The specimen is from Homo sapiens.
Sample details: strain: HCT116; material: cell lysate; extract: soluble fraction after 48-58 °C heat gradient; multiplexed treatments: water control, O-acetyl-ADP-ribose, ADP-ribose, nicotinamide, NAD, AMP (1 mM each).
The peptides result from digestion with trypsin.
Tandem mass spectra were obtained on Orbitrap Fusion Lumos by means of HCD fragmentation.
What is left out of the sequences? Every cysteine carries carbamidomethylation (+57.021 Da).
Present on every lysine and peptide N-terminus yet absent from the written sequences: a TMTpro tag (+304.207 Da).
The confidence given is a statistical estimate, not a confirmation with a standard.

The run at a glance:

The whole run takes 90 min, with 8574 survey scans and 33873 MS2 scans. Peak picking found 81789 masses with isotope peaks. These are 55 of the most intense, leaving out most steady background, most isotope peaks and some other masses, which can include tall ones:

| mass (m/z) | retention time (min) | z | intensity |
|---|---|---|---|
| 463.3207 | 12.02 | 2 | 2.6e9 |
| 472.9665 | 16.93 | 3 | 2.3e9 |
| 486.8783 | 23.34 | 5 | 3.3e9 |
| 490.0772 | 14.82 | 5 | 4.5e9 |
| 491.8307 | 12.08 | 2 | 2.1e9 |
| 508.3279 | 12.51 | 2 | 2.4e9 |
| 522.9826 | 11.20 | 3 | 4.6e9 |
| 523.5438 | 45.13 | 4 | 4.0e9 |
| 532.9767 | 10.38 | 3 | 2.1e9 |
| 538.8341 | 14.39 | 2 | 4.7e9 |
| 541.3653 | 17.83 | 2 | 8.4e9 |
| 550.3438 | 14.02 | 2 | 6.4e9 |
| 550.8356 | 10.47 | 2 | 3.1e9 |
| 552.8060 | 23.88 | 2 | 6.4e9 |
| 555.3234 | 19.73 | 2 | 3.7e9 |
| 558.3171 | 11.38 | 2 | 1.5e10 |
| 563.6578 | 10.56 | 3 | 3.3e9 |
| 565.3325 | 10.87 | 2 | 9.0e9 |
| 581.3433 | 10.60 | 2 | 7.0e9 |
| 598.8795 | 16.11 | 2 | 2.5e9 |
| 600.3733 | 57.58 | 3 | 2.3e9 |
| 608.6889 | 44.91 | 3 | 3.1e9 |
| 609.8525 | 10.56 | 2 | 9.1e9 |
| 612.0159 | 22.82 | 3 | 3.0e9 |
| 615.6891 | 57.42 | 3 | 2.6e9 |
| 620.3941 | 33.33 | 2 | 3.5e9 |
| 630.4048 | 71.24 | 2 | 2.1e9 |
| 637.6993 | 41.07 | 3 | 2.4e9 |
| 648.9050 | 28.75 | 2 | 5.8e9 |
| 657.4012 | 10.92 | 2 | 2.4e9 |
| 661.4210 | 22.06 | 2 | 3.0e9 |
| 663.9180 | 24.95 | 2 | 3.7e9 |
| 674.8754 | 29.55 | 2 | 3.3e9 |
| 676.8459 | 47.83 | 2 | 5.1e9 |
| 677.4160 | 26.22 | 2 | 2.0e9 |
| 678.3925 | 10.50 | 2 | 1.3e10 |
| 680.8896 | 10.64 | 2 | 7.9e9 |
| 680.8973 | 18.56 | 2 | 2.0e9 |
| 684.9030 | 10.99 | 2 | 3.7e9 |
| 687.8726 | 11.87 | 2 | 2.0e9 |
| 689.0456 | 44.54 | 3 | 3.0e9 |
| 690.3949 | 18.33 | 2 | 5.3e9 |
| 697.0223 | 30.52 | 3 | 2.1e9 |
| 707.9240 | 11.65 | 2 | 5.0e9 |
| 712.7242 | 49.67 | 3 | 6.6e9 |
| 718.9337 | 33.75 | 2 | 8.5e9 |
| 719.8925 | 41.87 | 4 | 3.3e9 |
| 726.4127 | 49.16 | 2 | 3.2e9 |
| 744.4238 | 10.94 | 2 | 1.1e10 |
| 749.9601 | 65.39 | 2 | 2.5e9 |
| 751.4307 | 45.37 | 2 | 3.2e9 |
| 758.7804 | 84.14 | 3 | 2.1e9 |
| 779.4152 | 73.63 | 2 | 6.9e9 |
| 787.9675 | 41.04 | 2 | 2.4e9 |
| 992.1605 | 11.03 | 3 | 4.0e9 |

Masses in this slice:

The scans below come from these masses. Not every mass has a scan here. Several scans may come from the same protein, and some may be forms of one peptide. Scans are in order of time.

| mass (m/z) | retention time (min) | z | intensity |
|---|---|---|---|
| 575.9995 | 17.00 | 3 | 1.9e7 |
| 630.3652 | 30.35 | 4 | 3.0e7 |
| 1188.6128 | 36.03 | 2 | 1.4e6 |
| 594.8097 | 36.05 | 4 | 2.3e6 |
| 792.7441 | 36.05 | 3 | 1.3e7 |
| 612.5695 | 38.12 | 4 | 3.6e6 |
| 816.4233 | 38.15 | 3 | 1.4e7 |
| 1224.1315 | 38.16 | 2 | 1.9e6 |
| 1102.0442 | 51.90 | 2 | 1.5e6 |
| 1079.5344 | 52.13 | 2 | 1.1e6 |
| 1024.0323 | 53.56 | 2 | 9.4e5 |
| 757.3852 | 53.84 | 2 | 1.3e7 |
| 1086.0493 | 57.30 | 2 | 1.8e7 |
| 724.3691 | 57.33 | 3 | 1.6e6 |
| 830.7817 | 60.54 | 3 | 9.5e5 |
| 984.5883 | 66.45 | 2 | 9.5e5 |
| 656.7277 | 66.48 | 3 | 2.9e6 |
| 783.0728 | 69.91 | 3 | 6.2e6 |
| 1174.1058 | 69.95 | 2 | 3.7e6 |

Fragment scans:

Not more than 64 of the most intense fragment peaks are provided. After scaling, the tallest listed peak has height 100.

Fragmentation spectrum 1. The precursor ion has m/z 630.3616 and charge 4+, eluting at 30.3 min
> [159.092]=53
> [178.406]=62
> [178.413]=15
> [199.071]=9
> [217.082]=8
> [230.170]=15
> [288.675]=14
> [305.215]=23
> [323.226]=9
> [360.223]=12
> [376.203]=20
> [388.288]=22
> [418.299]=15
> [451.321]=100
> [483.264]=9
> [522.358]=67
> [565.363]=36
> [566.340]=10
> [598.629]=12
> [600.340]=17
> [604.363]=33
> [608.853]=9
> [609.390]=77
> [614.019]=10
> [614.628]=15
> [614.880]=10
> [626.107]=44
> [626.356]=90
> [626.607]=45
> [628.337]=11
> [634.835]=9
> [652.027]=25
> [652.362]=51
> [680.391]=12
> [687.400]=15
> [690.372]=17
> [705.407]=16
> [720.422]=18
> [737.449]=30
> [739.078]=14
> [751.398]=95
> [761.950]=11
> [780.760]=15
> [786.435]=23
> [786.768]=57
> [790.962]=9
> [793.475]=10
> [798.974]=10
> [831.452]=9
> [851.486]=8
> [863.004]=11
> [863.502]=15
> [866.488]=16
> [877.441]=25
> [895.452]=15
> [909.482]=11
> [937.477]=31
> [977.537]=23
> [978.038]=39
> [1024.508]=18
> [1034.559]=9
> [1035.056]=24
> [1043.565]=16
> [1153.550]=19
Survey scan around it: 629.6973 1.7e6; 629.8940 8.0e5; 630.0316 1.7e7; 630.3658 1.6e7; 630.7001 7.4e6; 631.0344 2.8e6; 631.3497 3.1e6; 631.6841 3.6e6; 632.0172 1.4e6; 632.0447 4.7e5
Sequence: RDLEIERPILGQNDNK [good, 90%]
Protein: Protein NDRG3 (NDRG3, Q9UGV2)
What each peak is:
| m/z | ion |
|---|---|
| 451.321 | y1 |
| 565.363 | y2 |
| 680.391 | y3 |
| 288.675 | b2++ |
| 608.853 | b7++ |
| 798.974 | b11++ |
| 863.004 | b12++ |
| 977.537 | b14++ |
| 652.027 | b14+++ |
| 1034.559 | b15++ |
| 1043.565 | b6-NH3 |
| 600.340 | b7-NH3++ |
| 705.407 | b9-NH3++ |
| 761.950 | b10-NH3++ |
| 626.107 | precursor-NH3++++ |
| 305.215 | cleaved tag |
| 626.356 | precursor-NH3++++ 13C |
| 626.607 | precursor-NH3++++ 13C2 |
| 652.362 | b14+++ 13C |
| 863.502 | b12++ 13C |
| 978.038 | b14++ 13C |

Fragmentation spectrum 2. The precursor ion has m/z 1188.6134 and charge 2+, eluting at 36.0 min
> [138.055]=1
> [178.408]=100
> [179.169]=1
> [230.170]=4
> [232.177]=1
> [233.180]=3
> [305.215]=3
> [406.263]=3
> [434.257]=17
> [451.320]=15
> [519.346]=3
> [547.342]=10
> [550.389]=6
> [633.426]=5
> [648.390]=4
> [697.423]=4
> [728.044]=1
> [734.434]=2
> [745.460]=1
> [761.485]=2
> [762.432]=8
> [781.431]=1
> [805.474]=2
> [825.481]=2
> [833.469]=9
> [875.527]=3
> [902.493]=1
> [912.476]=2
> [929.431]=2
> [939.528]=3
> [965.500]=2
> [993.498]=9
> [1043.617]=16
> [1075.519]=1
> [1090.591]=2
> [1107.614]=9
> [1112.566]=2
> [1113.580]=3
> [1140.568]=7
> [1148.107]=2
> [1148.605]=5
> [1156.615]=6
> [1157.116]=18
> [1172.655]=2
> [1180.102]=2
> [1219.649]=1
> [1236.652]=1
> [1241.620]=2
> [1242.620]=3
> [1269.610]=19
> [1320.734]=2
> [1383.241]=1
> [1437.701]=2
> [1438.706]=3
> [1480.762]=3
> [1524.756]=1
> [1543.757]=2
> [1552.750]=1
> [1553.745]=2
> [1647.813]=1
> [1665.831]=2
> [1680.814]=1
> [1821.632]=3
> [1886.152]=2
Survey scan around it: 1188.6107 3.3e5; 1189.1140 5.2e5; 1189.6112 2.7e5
Sequence: EITNACFEPANQM[Oxidation]VK [firm, 99%]
Protein: Tubulin alpha-1C chain (TUBA1C, Q9BQE3) (or a close relative)
What each peak is:
| m/z | ion |
|---|---|
| 451.320 | y1 |
| 550.389 | y2 |
| 697.423 | y3 |
| 825.481 | y4 |
| 939.528 | y5 |
| 1107.614 | y7 |
| 1236.652 | y8 |
| 1543.757 | y10 |
| 434.257 | b1 |
| 547.342 | b2 |
| 648.390 | b3 |
| 762.432 | b4 |
| 833.469 | b5 |
| 993.498 | b6 |
| 1140.568 | b7 |
| 1269.610 | b8 |
| 1437.701 | b10 |
| 633.426 | y3-CH4SO |
| 761.485 | y4-CH4SO |
| 875.527 | y5-CH4SO |
| 1043.617 | y7-CH4SO |
| 1090.591 | y7-NH3 |
| 1172.655 | y8-CH4SO |
| 406.263 | a1 |
| 519.346 | a2 |
| 734.434 | a4 |
| 805.474 | a5 |
| 965.500 | a6 |
| 1112.566 | a7 |
| 1241.620 | a8 |
| 1156.615 | precursor-CH4SO++ |
| 1180.102 | precursor-NH3++ |
| 305.215 | cleaved tag |
| 1242.620 | a8 13C |
| 1438.706 | b10 13C |

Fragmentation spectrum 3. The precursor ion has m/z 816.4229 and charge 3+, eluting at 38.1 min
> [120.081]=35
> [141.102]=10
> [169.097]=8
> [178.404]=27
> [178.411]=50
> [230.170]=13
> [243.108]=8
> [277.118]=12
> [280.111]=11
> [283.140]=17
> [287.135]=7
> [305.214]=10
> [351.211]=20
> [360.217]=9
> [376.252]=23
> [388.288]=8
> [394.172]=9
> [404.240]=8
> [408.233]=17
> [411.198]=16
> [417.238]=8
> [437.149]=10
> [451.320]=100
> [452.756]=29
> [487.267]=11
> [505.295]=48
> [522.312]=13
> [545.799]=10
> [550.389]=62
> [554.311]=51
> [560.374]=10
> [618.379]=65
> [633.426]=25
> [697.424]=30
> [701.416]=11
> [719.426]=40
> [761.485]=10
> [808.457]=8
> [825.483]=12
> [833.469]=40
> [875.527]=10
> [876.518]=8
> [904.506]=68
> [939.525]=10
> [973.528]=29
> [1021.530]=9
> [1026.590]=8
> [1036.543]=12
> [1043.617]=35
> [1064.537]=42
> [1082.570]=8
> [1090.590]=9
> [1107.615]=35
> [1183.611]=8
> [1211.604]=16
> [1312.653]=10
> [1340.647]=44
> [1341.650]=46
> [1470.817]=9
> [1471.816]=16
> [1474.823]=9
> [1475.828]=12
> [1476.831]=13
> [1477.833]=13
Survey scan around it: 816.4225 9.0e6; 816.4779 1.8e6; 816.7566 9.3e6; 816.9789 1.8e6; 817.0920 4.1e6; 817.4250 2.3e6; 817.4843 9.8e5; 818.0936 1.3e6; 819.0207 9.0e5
Compared with scan 2, this peptide measures about 71.03 Da heavier. The peaks in common include scan 2's y1, y2, y3, y4, y5 and y7. Moved by the same mass: that scan's b1 to 505.295 (b2 here), b2 to 618.379 (b3 here), b3 to 719.426 (b4 here), b4 to 833.469 (b5 here), b5 to 904.506 (b6 here).
Sequence: AEITNACFEPANQM[Oxidation]VK [firm, 99%]
Protein: Tubulin alpha-1C chain (TUBA1C, Q9BQE3) (or a close relative)
What each peak is:
| m/z | ion |
|---|---|
| 451.320 | y1 |
| 550.389 | y2 |
| 697.424 | y3 |
| 825.483 | y4 |
| 939.525 | y5 |
| 1107.615 | y7 |
| 554.311 | y7++ |
| 376.252 | b1 |
| 505.295 | b2 |
| 618.379 | b3 |
| 719.426 | b4 |
| 833.469 | b5 |
| 904.506 | b6 |
| 1064.537 | b7 |
| 1211.604 | b8 |
| 1340.647 | b9 |
| 633.426 | y3-CH4SO |
| 761.485 | y4-CH4SO |
| 808.457 | y4-NH3 |
| 875.527 | y5-CH4SO |
| 1043.617 | y7-CH4SO |
| 1090.590 | y7-NH3 |
| 522.312 | y7-CH4SO++ |
| 545.799 | y7-NH3++ |
| 701.416 | b4-H2O |
| 876.518 | a6 |
| 1036.543 | a7 |
| 1183.611 | a8 |
| 1312.653 | a9 |
| 141.102 | PA-CO internal |
| 169.097 | PA internal |
| 243.108 | NQ internal |
| 277.118 | FE internal |
| 283.140 | PAN internal |
| 287.135 | TNA internal |
| 411.198 | PANQ internal |
| 437.149 | CFE internal |
| 120.081 | imm(F) |
| 305.214 | cleaved tag |
| 1341.650 | b9 13C |

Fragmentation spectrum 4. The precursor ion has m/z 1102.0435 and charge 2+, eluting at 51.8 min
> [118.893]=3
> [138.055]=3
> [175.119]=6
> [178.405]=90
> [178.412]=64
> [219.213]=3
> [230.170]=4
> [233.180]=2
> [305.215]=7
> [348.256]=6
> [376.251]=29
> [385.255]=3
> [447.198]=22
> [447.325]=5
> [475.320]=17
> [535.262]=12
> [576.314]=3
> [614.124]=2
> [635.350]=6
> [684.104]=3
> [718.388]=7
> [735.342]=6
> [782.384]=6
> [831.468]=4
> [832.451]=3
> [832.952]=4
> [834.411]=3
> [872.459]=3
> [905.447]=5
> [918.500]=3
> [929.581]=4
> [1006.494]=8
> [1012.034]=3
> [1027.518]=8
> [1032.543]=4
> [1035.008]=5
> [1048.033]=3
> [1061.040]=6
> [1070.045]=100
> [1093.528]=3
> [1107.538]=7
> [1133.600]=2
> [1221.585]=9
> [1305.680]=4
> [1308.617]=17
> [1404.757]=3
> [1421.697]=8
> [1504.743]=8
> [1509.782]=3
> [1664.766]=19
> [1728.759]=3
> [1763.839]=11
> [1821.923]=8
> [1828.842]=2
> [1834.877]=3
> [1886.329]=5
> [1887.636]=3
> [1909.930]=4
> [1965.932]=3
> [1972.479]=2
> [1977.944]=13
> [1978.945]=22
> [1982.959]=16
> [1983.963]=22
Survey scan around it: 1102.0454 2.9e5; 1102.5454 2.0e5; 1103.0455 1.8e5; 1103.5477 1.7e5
Sequence: AVCM[Oxidation]LSNTTAVAEAW[Dioxidation]AR [good, 85%]; or none of these [speculative, 15%]
Protein: Tubulin alpha-1C chain (TUBA1C, Q9BQE3)
What each peak is:
| m/z | ion |
|---|---|
| 175.119 | y1 |
| 535.262 | y4 |
| 735.342 | y6 |
| 834.411 | y7 |
| 905.447 | y8 |
| 1006.494 | y9 |
| 1107.538 | y10 |
| 1221.585 | y11 |
| 1308.617 | y12 |
| 1421.697 | y13 |
| 1728.759 | y15 |
| 376.251 | b1 |
| 475.320 | b2 |
| 635.350 | b3 |
| 782.384 | b4 |
| 447.198 | y3-NH3 |
| 1504.743 | y14-CH4SO |
| 1664.766 | y15-CH4SO |
| 1763.839 | y16-CH4SO |
| 718.388 | b4-CH4SO |
| 831.468 | b5-CH4SO |
| 918.500 | b6-CH4SO |
| 1032.543 | b7-CH4SO |
| 1133.600 | b8-CH4SO |
| 1305.680 | b10-CH4SO |
| 348.256 | a1 |
| 447.325 | a2 |
| 1070.045 | precursor-CH4SO++ |
| 1093.528 | precursor-NH3++ |
| 305.215 | cleaved tag |

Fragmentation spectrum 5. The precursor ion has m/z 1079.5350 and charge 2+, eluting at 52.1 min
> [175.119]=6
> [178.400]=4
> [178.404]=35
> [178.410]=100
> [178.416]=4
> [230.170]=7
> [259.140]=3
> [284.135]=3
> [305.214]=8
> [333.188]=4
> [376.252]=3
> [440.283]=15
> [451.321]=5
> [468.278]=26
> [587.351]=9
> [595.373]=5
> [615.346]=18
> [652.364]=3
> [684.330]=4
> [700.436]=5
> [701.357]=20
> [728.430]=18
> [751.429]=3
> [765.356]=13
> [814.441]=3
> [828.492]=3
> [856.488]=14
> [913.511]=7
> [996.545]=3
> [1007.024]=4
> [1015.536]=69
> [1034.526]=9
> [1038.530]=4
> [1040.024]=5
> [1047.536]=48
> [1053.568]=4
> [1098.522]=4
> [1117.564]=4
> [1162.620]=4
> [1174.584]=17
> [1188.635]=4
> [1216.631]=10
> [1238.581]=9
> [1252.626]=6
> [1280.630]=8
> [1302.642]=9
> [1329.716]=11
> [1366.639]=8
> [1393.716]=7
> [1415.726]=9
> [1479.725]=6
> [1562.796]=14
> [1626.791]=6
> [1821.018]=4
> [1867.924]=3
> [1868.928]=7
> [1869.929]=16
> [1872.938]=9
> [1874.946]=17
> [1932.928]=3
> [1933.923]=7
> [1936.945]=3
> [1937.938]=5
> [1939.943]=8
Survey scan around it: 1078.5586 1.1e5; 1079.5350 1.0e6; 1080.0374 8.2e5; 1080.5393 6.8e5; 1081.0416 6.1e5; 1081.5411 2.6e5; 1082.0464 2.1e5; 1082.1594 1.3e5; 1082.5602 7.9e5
Sequence: YFLQGM[Oxidation]GYIPSASM[Oxidation]TR [firm, 99%]
Protein: Protein NDRG3 (NDRG3, Q9UGV2)
What each peak is:
| m/z | ion |
|---|---|
| 175.119 | y1 |
| 765.356 | y7 |
| 1098.522 | y10 |
| 468.278 | b1 |
| 615.346 | b2 |
| 728.430 | b3 |
| 856.488 | b4 |
| 913.511 | b5 |
| 1117.564 | b7 |
| 1280.630 | b8 |
| 1393.716 | b9 |
| 259.140 | y2-NH3 |
| 701.357 | y7-CH4SO |
| 814.441 | y8-CH4SO |
| 1034.526 | y10-CH4SO |
| 1238.581 | y12-CH4SO |
| 1366.639 | y13-CH4SO |
| 1479.725 | y14-CH4SO |
| 1626.791 | y15-CH4SO |
| 996.545 | b6-CH4SO |
| 1053.568 | b7-CH4SO |
| 1216.631 | b8-CH4SO |
| 1329.716 | b9-CH4SO |
| 440.283 | a1 |
| 587.351 | a2 |
| 700.436 | a3 |
| 828.492 | a4 |
| 1047.536 | precursor-CH4SO++ |
| 305.214 | cleaved tag |

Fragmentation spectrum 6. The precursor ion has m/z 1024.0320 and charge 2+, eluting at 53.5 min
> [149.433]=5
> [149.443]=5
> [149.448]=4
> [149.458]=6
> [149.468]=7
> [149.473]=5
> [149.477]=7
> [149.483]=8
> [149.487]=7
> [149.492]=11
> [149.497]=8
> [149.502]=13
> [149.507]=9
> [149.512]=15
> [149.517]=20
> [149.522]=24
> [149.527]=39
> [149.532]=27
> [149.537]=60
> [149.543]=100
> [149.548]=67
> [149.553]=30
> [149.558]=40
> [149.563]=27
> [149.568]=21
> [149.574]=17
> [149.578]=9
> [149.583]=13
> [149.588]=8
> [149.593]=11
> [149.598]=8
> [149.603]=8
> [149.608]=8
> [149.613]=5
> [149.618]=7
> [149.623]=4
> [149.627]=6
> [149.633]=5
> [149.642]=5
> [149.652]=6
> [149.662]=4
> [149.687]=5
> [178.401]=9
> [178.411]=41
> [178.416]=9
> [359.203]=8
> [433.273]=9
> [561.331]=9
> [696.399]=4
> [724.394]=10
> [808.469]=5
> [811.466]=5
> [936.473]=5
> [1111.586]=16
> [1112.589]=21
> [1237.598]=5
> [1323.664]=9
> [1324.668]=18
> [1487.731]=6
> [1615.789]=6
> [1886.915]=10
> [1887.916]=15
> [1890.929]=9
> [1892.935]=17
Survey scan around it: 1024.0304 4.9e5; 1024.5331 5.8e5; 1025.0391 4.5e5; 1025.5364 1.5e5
Sequence: QQYPDWNPEILPSR [good, 90%]
Protein: Zinc finger protein 638 (ZNF638, Q14966)
What each peak is:
| m/z | ion |
|---|---|
| 359.203 | y3 |
| 811.466 | y7 |
| 1111.586 | y9 |
| 1323.664 | y11 |
| 433.273 | b1 |
| 561.331 | b2 |
| 724.394 | b3 |
| 936.473 | b5 |
| 696.399 | a3 |
| 1112.589 | y9 13C |

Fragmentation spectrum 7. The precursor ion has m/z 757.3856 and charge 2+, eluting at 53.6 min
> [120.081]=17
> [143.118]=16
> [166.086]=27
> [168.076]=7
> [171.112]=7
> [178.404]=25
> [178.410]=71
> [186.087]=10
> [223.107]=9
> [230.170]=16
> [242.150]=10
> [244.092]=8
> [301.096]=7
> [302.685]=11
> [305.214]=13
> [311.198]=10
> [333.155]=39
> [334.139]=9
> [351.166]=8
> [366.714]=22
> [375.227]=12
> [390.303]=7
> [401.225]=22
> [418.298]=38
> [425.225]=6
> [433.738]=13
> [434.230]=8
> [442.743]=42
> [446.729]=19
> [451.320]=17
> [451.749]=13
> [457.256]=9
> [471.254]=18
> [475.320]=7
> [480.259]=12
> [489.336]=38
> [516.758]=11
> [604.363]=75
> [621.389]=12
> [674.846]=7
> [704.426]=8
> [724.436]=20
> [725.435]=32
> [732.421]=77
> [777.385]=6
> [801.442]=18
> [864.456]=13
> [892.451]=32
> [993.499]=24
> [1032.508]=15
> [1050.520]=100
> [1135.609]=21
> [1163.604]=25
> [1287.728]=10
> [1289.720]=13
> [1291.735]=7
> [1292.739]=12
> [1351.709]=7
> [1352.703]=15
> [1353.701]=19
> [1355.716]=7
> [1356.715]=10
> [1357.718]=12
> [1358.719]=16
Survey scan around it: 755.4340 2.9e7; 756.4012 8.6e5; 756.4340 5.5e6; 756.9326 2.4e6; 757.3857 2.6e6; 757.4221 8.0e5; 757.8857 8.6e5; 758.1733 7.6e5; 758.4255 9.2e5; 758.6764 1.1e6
Sequence: LADQCTGLQGF [firm, 99%]
Protein: Tubulin alpha-1C chain (TUBA1C, Q9BQE3) (or a close relative)
What each peak is:
| m/z | ion |
|---|---|
| 166.086 | y1 |
| 223.107 | y2 |
| 351.166 | y3 |
| 418.298 | b1 |
| 489.336 | b2 |
| 604.363 | b3 |
| 732.421 | b4 |
| 892.451 | b5 |
| 993.499 | b6 |
| 1050.520 | b7 |
| 1163.604 | b8 |
| 333.155 | y3-H2O |
| 334.139 | y3-NH3 |
| 1032.508 | b7-H2O |
| 390.303 | a1 |
| 704.426 | a4 |
| 864.456 | a5 |
| 1135.609 | a8 |
| 143.118 | GL-CO internal |
| 171.112 | GL internal |
| 186.087 | QG internal |
| 242.150 | LQ internal |
| 244.092 | DQ internal |
| 120.081 | imm(F) |
| 305.214 | cleaved tag |

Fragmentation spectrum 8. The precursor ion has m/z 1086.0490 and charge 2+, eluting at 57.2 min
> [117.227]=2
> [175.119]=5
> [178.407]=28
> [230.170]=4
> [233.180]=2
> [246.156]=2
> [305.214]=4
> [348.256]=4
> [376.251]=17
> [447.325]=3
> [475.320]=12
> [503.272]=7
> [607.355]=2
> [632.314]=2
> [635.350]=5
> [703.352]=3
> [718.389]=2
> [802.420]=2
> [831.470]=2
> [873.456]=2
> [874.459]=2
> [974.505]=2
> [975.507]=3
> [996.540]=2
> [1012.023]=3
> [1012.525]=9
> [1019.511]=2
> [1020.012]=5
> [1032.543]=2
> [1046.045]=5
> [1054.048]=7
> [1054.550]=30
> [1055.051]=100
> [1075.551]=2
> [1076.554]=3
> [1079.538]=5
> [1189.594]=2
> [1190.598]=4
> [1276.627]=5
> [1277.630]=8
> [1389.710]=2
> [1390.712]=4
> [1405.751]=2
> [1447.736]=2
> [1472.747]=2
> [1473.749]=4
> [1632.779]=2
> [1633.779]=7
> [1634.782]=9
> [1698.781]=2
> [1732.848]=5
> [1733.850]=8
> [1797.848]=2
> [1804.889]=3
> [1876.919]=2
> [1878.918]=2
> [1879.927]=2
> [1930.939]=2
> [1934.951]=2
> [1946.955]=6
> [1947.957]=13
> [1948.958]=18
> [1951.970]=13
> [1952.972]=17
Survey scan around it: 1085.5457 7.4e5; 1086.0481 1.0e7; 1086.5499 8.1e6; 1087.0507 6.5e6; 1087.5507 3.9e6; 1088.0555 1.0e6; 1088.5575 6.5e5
Against scan 4, the neutral mass is about 31.99 Da lighter. Recurring here: scan 4's b1, b2, b3 and y1. Shifted by that mass: scan 4's y4 to 503.272, y6 to 703.352, y7 to 802.420, y8 to 873.456, y9 to 974.505.
Sequence: AVCM[Oxidation]LSNTTAVAEAWAR [firm, 99%]
Protein: Tubulin alpha-1C chain (TUBA1C, Q9BQE3)
What each peak is:
| m/z | ion |
|---|---|
| 175.119 | y1 |
| 246.156 | y2 |
| 503.272 | y4 |
| 632.314 | y5 |
| 703.352 | y6 |
| 802.420 | y7 |
| 873.456 | y8 |
| 974.505 | y9 |
| 1075.551 | y10 |
| 1189.594 | y11 |
| 1276.627 | y12 |
| 1389.710 | y13 |
| 376.251 | b1 |
| 475.320 | b2 |
| 635.350 | b3 |
| 1472.747 | y14-CH4SO |
| 1632.779 | y15-CH4SO |
| 718.389 | b4-CH4SO |
| 831.470 | b5-CH4SO |
| 1032.543 | b7-CH4SO |
| 348.256 | a1 |
| 447.325 | a2 |
| 607.355 | a3 |
| 1054.048 | precursor-CH4SO++ |
| 305.214 | cleaved tag |
| 975.507 | y9 13C |
| 1473.749 | y14-CH4SO 13C |

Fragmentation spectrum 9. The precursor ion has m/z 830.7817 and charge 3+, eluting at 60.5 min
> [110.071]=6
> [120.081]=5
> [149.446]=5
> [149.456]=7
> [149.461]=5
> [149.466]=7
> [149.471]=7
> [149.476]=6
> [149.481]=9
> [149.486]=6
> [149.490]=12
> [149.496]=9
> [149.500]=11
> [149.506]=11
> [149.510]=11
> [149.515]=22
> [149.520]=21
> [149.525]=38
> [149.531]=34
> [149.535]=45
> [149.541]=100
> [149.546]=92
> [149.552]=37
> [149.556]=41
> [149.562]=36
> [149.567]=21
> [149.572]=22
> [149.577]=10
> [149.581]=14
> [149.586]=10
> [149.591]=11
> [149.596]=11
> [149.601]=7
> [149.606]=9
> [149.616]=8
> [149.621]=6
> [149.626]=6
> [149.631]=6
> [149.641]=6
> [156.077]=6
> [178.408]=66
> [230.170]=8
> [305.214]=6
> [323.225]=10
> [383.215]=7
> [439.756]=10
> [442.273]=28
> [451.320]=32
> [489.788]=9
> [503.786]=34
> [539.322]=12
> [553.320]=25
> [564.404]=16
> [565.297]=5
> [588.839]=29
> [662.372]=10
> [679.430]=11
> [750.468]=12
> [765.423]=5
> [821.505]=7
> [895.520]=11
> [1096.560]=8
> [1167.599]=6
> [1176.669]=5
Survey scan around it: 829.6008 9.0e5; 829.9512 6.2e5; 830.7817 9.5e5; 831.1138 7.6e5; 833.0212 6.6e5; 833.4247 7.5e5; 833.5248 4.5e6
Sequence: HPPELQVAFADCAADIK [firm, 99%]
Protein: Small ribosomal subunit protein mS39 (PTCD3, Q96EY7)
What each peak is:
| m/z | ion |
|---|---|
| 451.320 | y1 |
| 564.404 | y2 |
| 679.430 | y3 |
| 750.468 | y4 |
| 821.505 | y5 |
| 1096.560 | y7 |
| 1167.599 | y8 |
| 442.273 | b1 |
| 539.322 | b2 |
| 765.423 | b4 |
| 383.215 | b4++ |
| 439.756 | b5++ |
| 503.786 | b6++ |
| 553.320 | b7++ |
| 1176.669 | b8 |
| 588.839 | b8++ |
| 662.372 | b9++ |
| 565.297 | PPELQ internal |
| 110.071 | imm(H) |
| 120.081 | imm(F) |
| 305.214 | cleaved tag |

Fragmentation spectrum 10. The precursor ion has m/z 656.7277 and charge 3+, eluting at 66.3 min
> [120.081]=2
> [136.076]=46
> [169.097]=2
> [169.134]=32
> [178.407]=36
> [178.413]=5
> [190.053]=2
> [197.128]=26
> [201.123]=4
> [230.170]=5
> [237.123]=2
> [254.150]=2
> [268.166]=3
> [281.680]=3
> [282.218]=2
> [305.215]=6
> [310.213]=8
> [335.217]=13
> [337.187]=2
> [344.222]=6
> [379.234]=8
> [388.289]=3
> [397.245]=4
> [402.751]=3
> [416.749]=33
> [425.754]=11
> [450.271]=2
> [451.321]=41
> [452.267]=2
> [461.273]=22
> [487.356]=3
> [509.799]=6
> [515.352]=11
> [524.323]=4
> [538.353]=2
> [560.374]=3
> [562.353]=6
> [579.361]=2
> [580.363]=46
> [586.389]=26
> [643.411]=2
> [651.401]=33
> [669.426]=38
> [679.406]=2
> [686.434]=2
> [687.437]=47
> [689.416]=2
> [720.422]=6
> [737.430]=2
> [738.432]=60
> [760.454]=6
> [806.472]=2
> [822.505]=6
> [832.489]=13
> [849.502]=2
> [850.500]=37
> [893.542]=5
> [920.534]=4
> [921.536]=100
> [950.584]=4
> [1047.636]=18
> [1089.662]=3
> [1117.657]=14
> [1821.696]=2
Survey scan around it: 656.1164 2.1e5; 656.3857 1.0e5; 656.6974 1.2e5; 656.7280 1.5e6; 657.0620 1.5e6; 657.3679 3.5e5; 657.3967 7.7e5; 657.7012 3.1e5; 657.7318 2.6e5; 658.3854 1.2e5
Sequence: PLATYAPVISAEK [firm, 99%]
Protein: Tubulin alpha-1C chain (TUBA1C, Q9BQE3) (or a close relative)
What each peak is:
| m/z | ion |
|---|---|
| 451.321 | y1 |
| 580.363 | y2 |
| 651.401 | y3 |
| 738.432 | y4 |
| 950.584 | y6 |
| 1047.636 | y7 |
| 524.323 | y7++ |
| 515.352 | b2 |
| 586.389 | b3 |
| 687.437 | b4 |
| 850.500 | b5 |
| 921.536 | b6 |
| 1117.657 | b8 |
| 562.353 | y2-H2O |
| 281.680 | y2-H2O++ |
| 720.422 | y4-H2O |
| 669.426 | b4-H2O |
| 832.489 | b5-H2O |
| 487.356 | a2 |
| 822.505 | a5 |
| 893.542 | a6 |
| 1089.662 | a8 |
| 169.097 | AP internal |
| 169.134 | PV-CO internal |
| 197.128 | PV internal |
| 201.123 | IS internal |
| 268.166 | APV internal |
| 310.213 | PVI internal |
| 397.245 | PVIS internal |
| 136.076 | imm(Y) |
| 305.215 | cleaved tag |

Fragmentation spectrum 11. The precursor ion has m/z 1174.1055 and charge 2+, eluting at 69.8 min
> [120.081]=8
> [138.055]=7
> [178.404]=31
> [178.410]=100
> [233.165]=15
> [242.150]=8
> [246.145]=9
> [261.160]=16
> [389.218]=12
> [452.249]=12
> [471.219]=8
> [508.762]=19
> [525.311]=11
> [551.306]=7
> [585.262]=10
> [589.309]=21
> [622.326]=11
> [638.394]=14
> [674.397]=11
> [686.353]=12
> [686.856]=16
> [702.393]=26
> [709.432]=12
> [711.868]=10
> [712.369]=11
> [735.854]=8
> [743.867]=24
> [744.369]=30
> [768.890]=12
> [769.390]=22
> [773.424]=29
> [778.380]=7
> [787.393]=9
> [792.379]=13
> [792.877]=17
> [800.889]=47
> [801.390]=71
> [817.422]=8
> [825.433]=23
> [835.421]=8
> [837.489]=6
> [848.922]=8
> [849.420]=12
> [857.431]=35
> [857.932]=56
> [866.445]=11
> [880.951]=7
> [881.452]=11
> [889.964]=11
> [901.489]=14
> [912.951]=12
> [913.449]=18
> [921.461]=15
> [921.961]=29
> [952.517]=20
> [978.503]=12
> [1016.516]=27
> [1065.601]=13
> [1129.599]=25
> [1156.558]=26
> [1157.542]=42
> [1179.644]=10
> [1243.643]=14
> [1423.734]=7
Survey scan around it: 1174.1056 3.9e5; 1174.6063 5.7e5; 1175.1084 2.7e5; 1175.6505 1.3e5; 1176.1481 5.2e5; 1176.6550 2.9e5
Sequence: M[Oxidation]HIAQDINQDNLQLFLN [firm, 99%]
Protein: Protein NDRG3 (NDRG3, Q9UGV2)
What each peak is:
| m/z | ion |
|---|---|
| 246.145 | y2 |
| 452.249 | b1 |
| 589.309 | b2 |
| 702.393 | b3 |
| 773.424 | b4 |
| 901.489 | b5 |
| 1016.516 | b6 |
| 1129.599 | b7 |
| 1243.643 | b8 |
| 622.326 | b8++ |
| 686.353 | b9++ |
| 743.867 | b10++ |
| 800.889 | b11++ |
| 857.431 | b12++ |
| 921.461 | b13++ |
| 525.311 | b2-CH4SO |
| 638.394 | b3-CH4SO |
| 709.432 | b4-CH4SO |
| 837.489 | b5-CH4SO |
| 952.517 | b6-CH4SO |
| 1065.601 | b7-CH4SO |
| 1179.644 | b8-CH4SO |
| 792.379 | b11-NH3++ |
| 848.922 | b12-NH3++ |
| 912.951 | b13-NH3++ |
| 674.397 | a3 |
| 389.218 | QLF internal |
| 471.219 | QDIN internal |
| 120.081 | imm(F) |
| 686.856 | b9++ 13C |
| 744.369 | b10++ 13C |
| 792.877 | b11-NH3++ 13C |
| 801.390 | b11++ 13C |
| 849.420 | b12-NH3++ 13C |
| 857.932 | b12++ 13C |
| 913.449 | b13-NH3++ 13C |
| 921.961 | b13++ 13C |

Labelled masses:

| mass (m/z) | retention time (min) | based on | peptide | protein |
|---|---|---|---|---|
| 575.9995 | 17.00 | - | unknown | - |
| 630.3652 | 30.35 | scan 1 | RDLEIERPILGQNDNK | NDRG3 |
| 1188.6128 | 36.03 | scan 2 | EITNACFEPANQM[Oxidation]VK | TUBA1C (or a close relative) |
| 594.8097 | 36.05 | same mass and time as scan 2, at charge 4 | EITNACFEPANQM[Oxidation]VK | TUBA1C (or a close relative) |
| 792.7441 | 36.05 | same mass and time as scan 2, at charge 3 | EITNACFEPANQM[Oxidation]VK | TUBA1C (or a close relative) |
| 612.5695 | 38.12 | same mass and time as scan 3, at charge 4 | AEITNACFEPANQM[Oxidation]VK | TUBA1C (or a close relative) |
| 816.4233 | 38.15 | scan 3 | AEITNACFEPANQM[Oxidation]VK | TUBA1C (or a close relative) |
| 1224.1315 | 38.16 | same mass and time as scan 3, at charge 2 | AEITNACFEPANQM[Oxidation]VK | TUBA1C (or a close relative) |
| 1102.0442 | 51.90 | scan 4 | AVCM[Oxidation]LSNTTAVAEAW[Dioxidation]AR | TUBA1C |
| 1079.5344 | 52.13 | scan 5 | YFLQGM[Oxidation]GYIPSASM[Oxidation]TR | NDRG3 |
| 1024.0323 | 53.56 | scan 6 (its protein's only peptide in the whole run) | QQYPDWNPEILPSR | ZNF638 (rests on one peptide) |
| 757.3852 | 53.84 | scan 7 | LADQCTGLQGF | TUBA1C (or a close relative) |
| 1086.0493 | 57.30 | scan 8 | AVCM[Oxidation]LSNTTAVAEAWAR | TUBA1C |
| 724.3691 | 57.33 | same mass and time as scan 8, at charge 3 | AVCM[Oxidation]LSNTTAVAEAWAR | TUBA1C |
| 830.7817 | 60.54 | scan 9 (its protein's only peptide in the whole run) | HPPELQVAFADCAADIK | PTCD3 (rests on one peptide) |
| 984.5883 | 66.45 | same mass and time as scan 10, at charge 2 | PLATYAPVISAEK | TUBA1C (or a close relative) |
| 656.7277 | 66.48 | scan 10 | PLATYAPVISAEK | TUBA1C (or a close relative) |
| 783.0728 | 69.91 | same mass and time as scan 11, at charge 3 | M[Oxidation]HIAQDINQDNLQLFLN | NDRG3 |
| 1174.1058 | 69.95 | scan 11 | M[Oxidation]HIAQDINQDNLQLFLN | NDRG3 |

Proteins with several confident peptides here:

- Scans 1, 5 and 11: 3 peptides of Protein NDRG3 (NDRG3, Q9UGV2). These scans cover residues 211-227, 233-248 and 308-323 of its 375 residues.
- Scans 2, 3, 4, 7, 8 and 10: 5 peptides of Tubulin alpha-1C chain (TUBA1C, Q9BQE3). These scans cover residues 125-135, 268-280, 289-304 and 374-390 of its 449 residues. 4 of the peptides could also come from a close relative.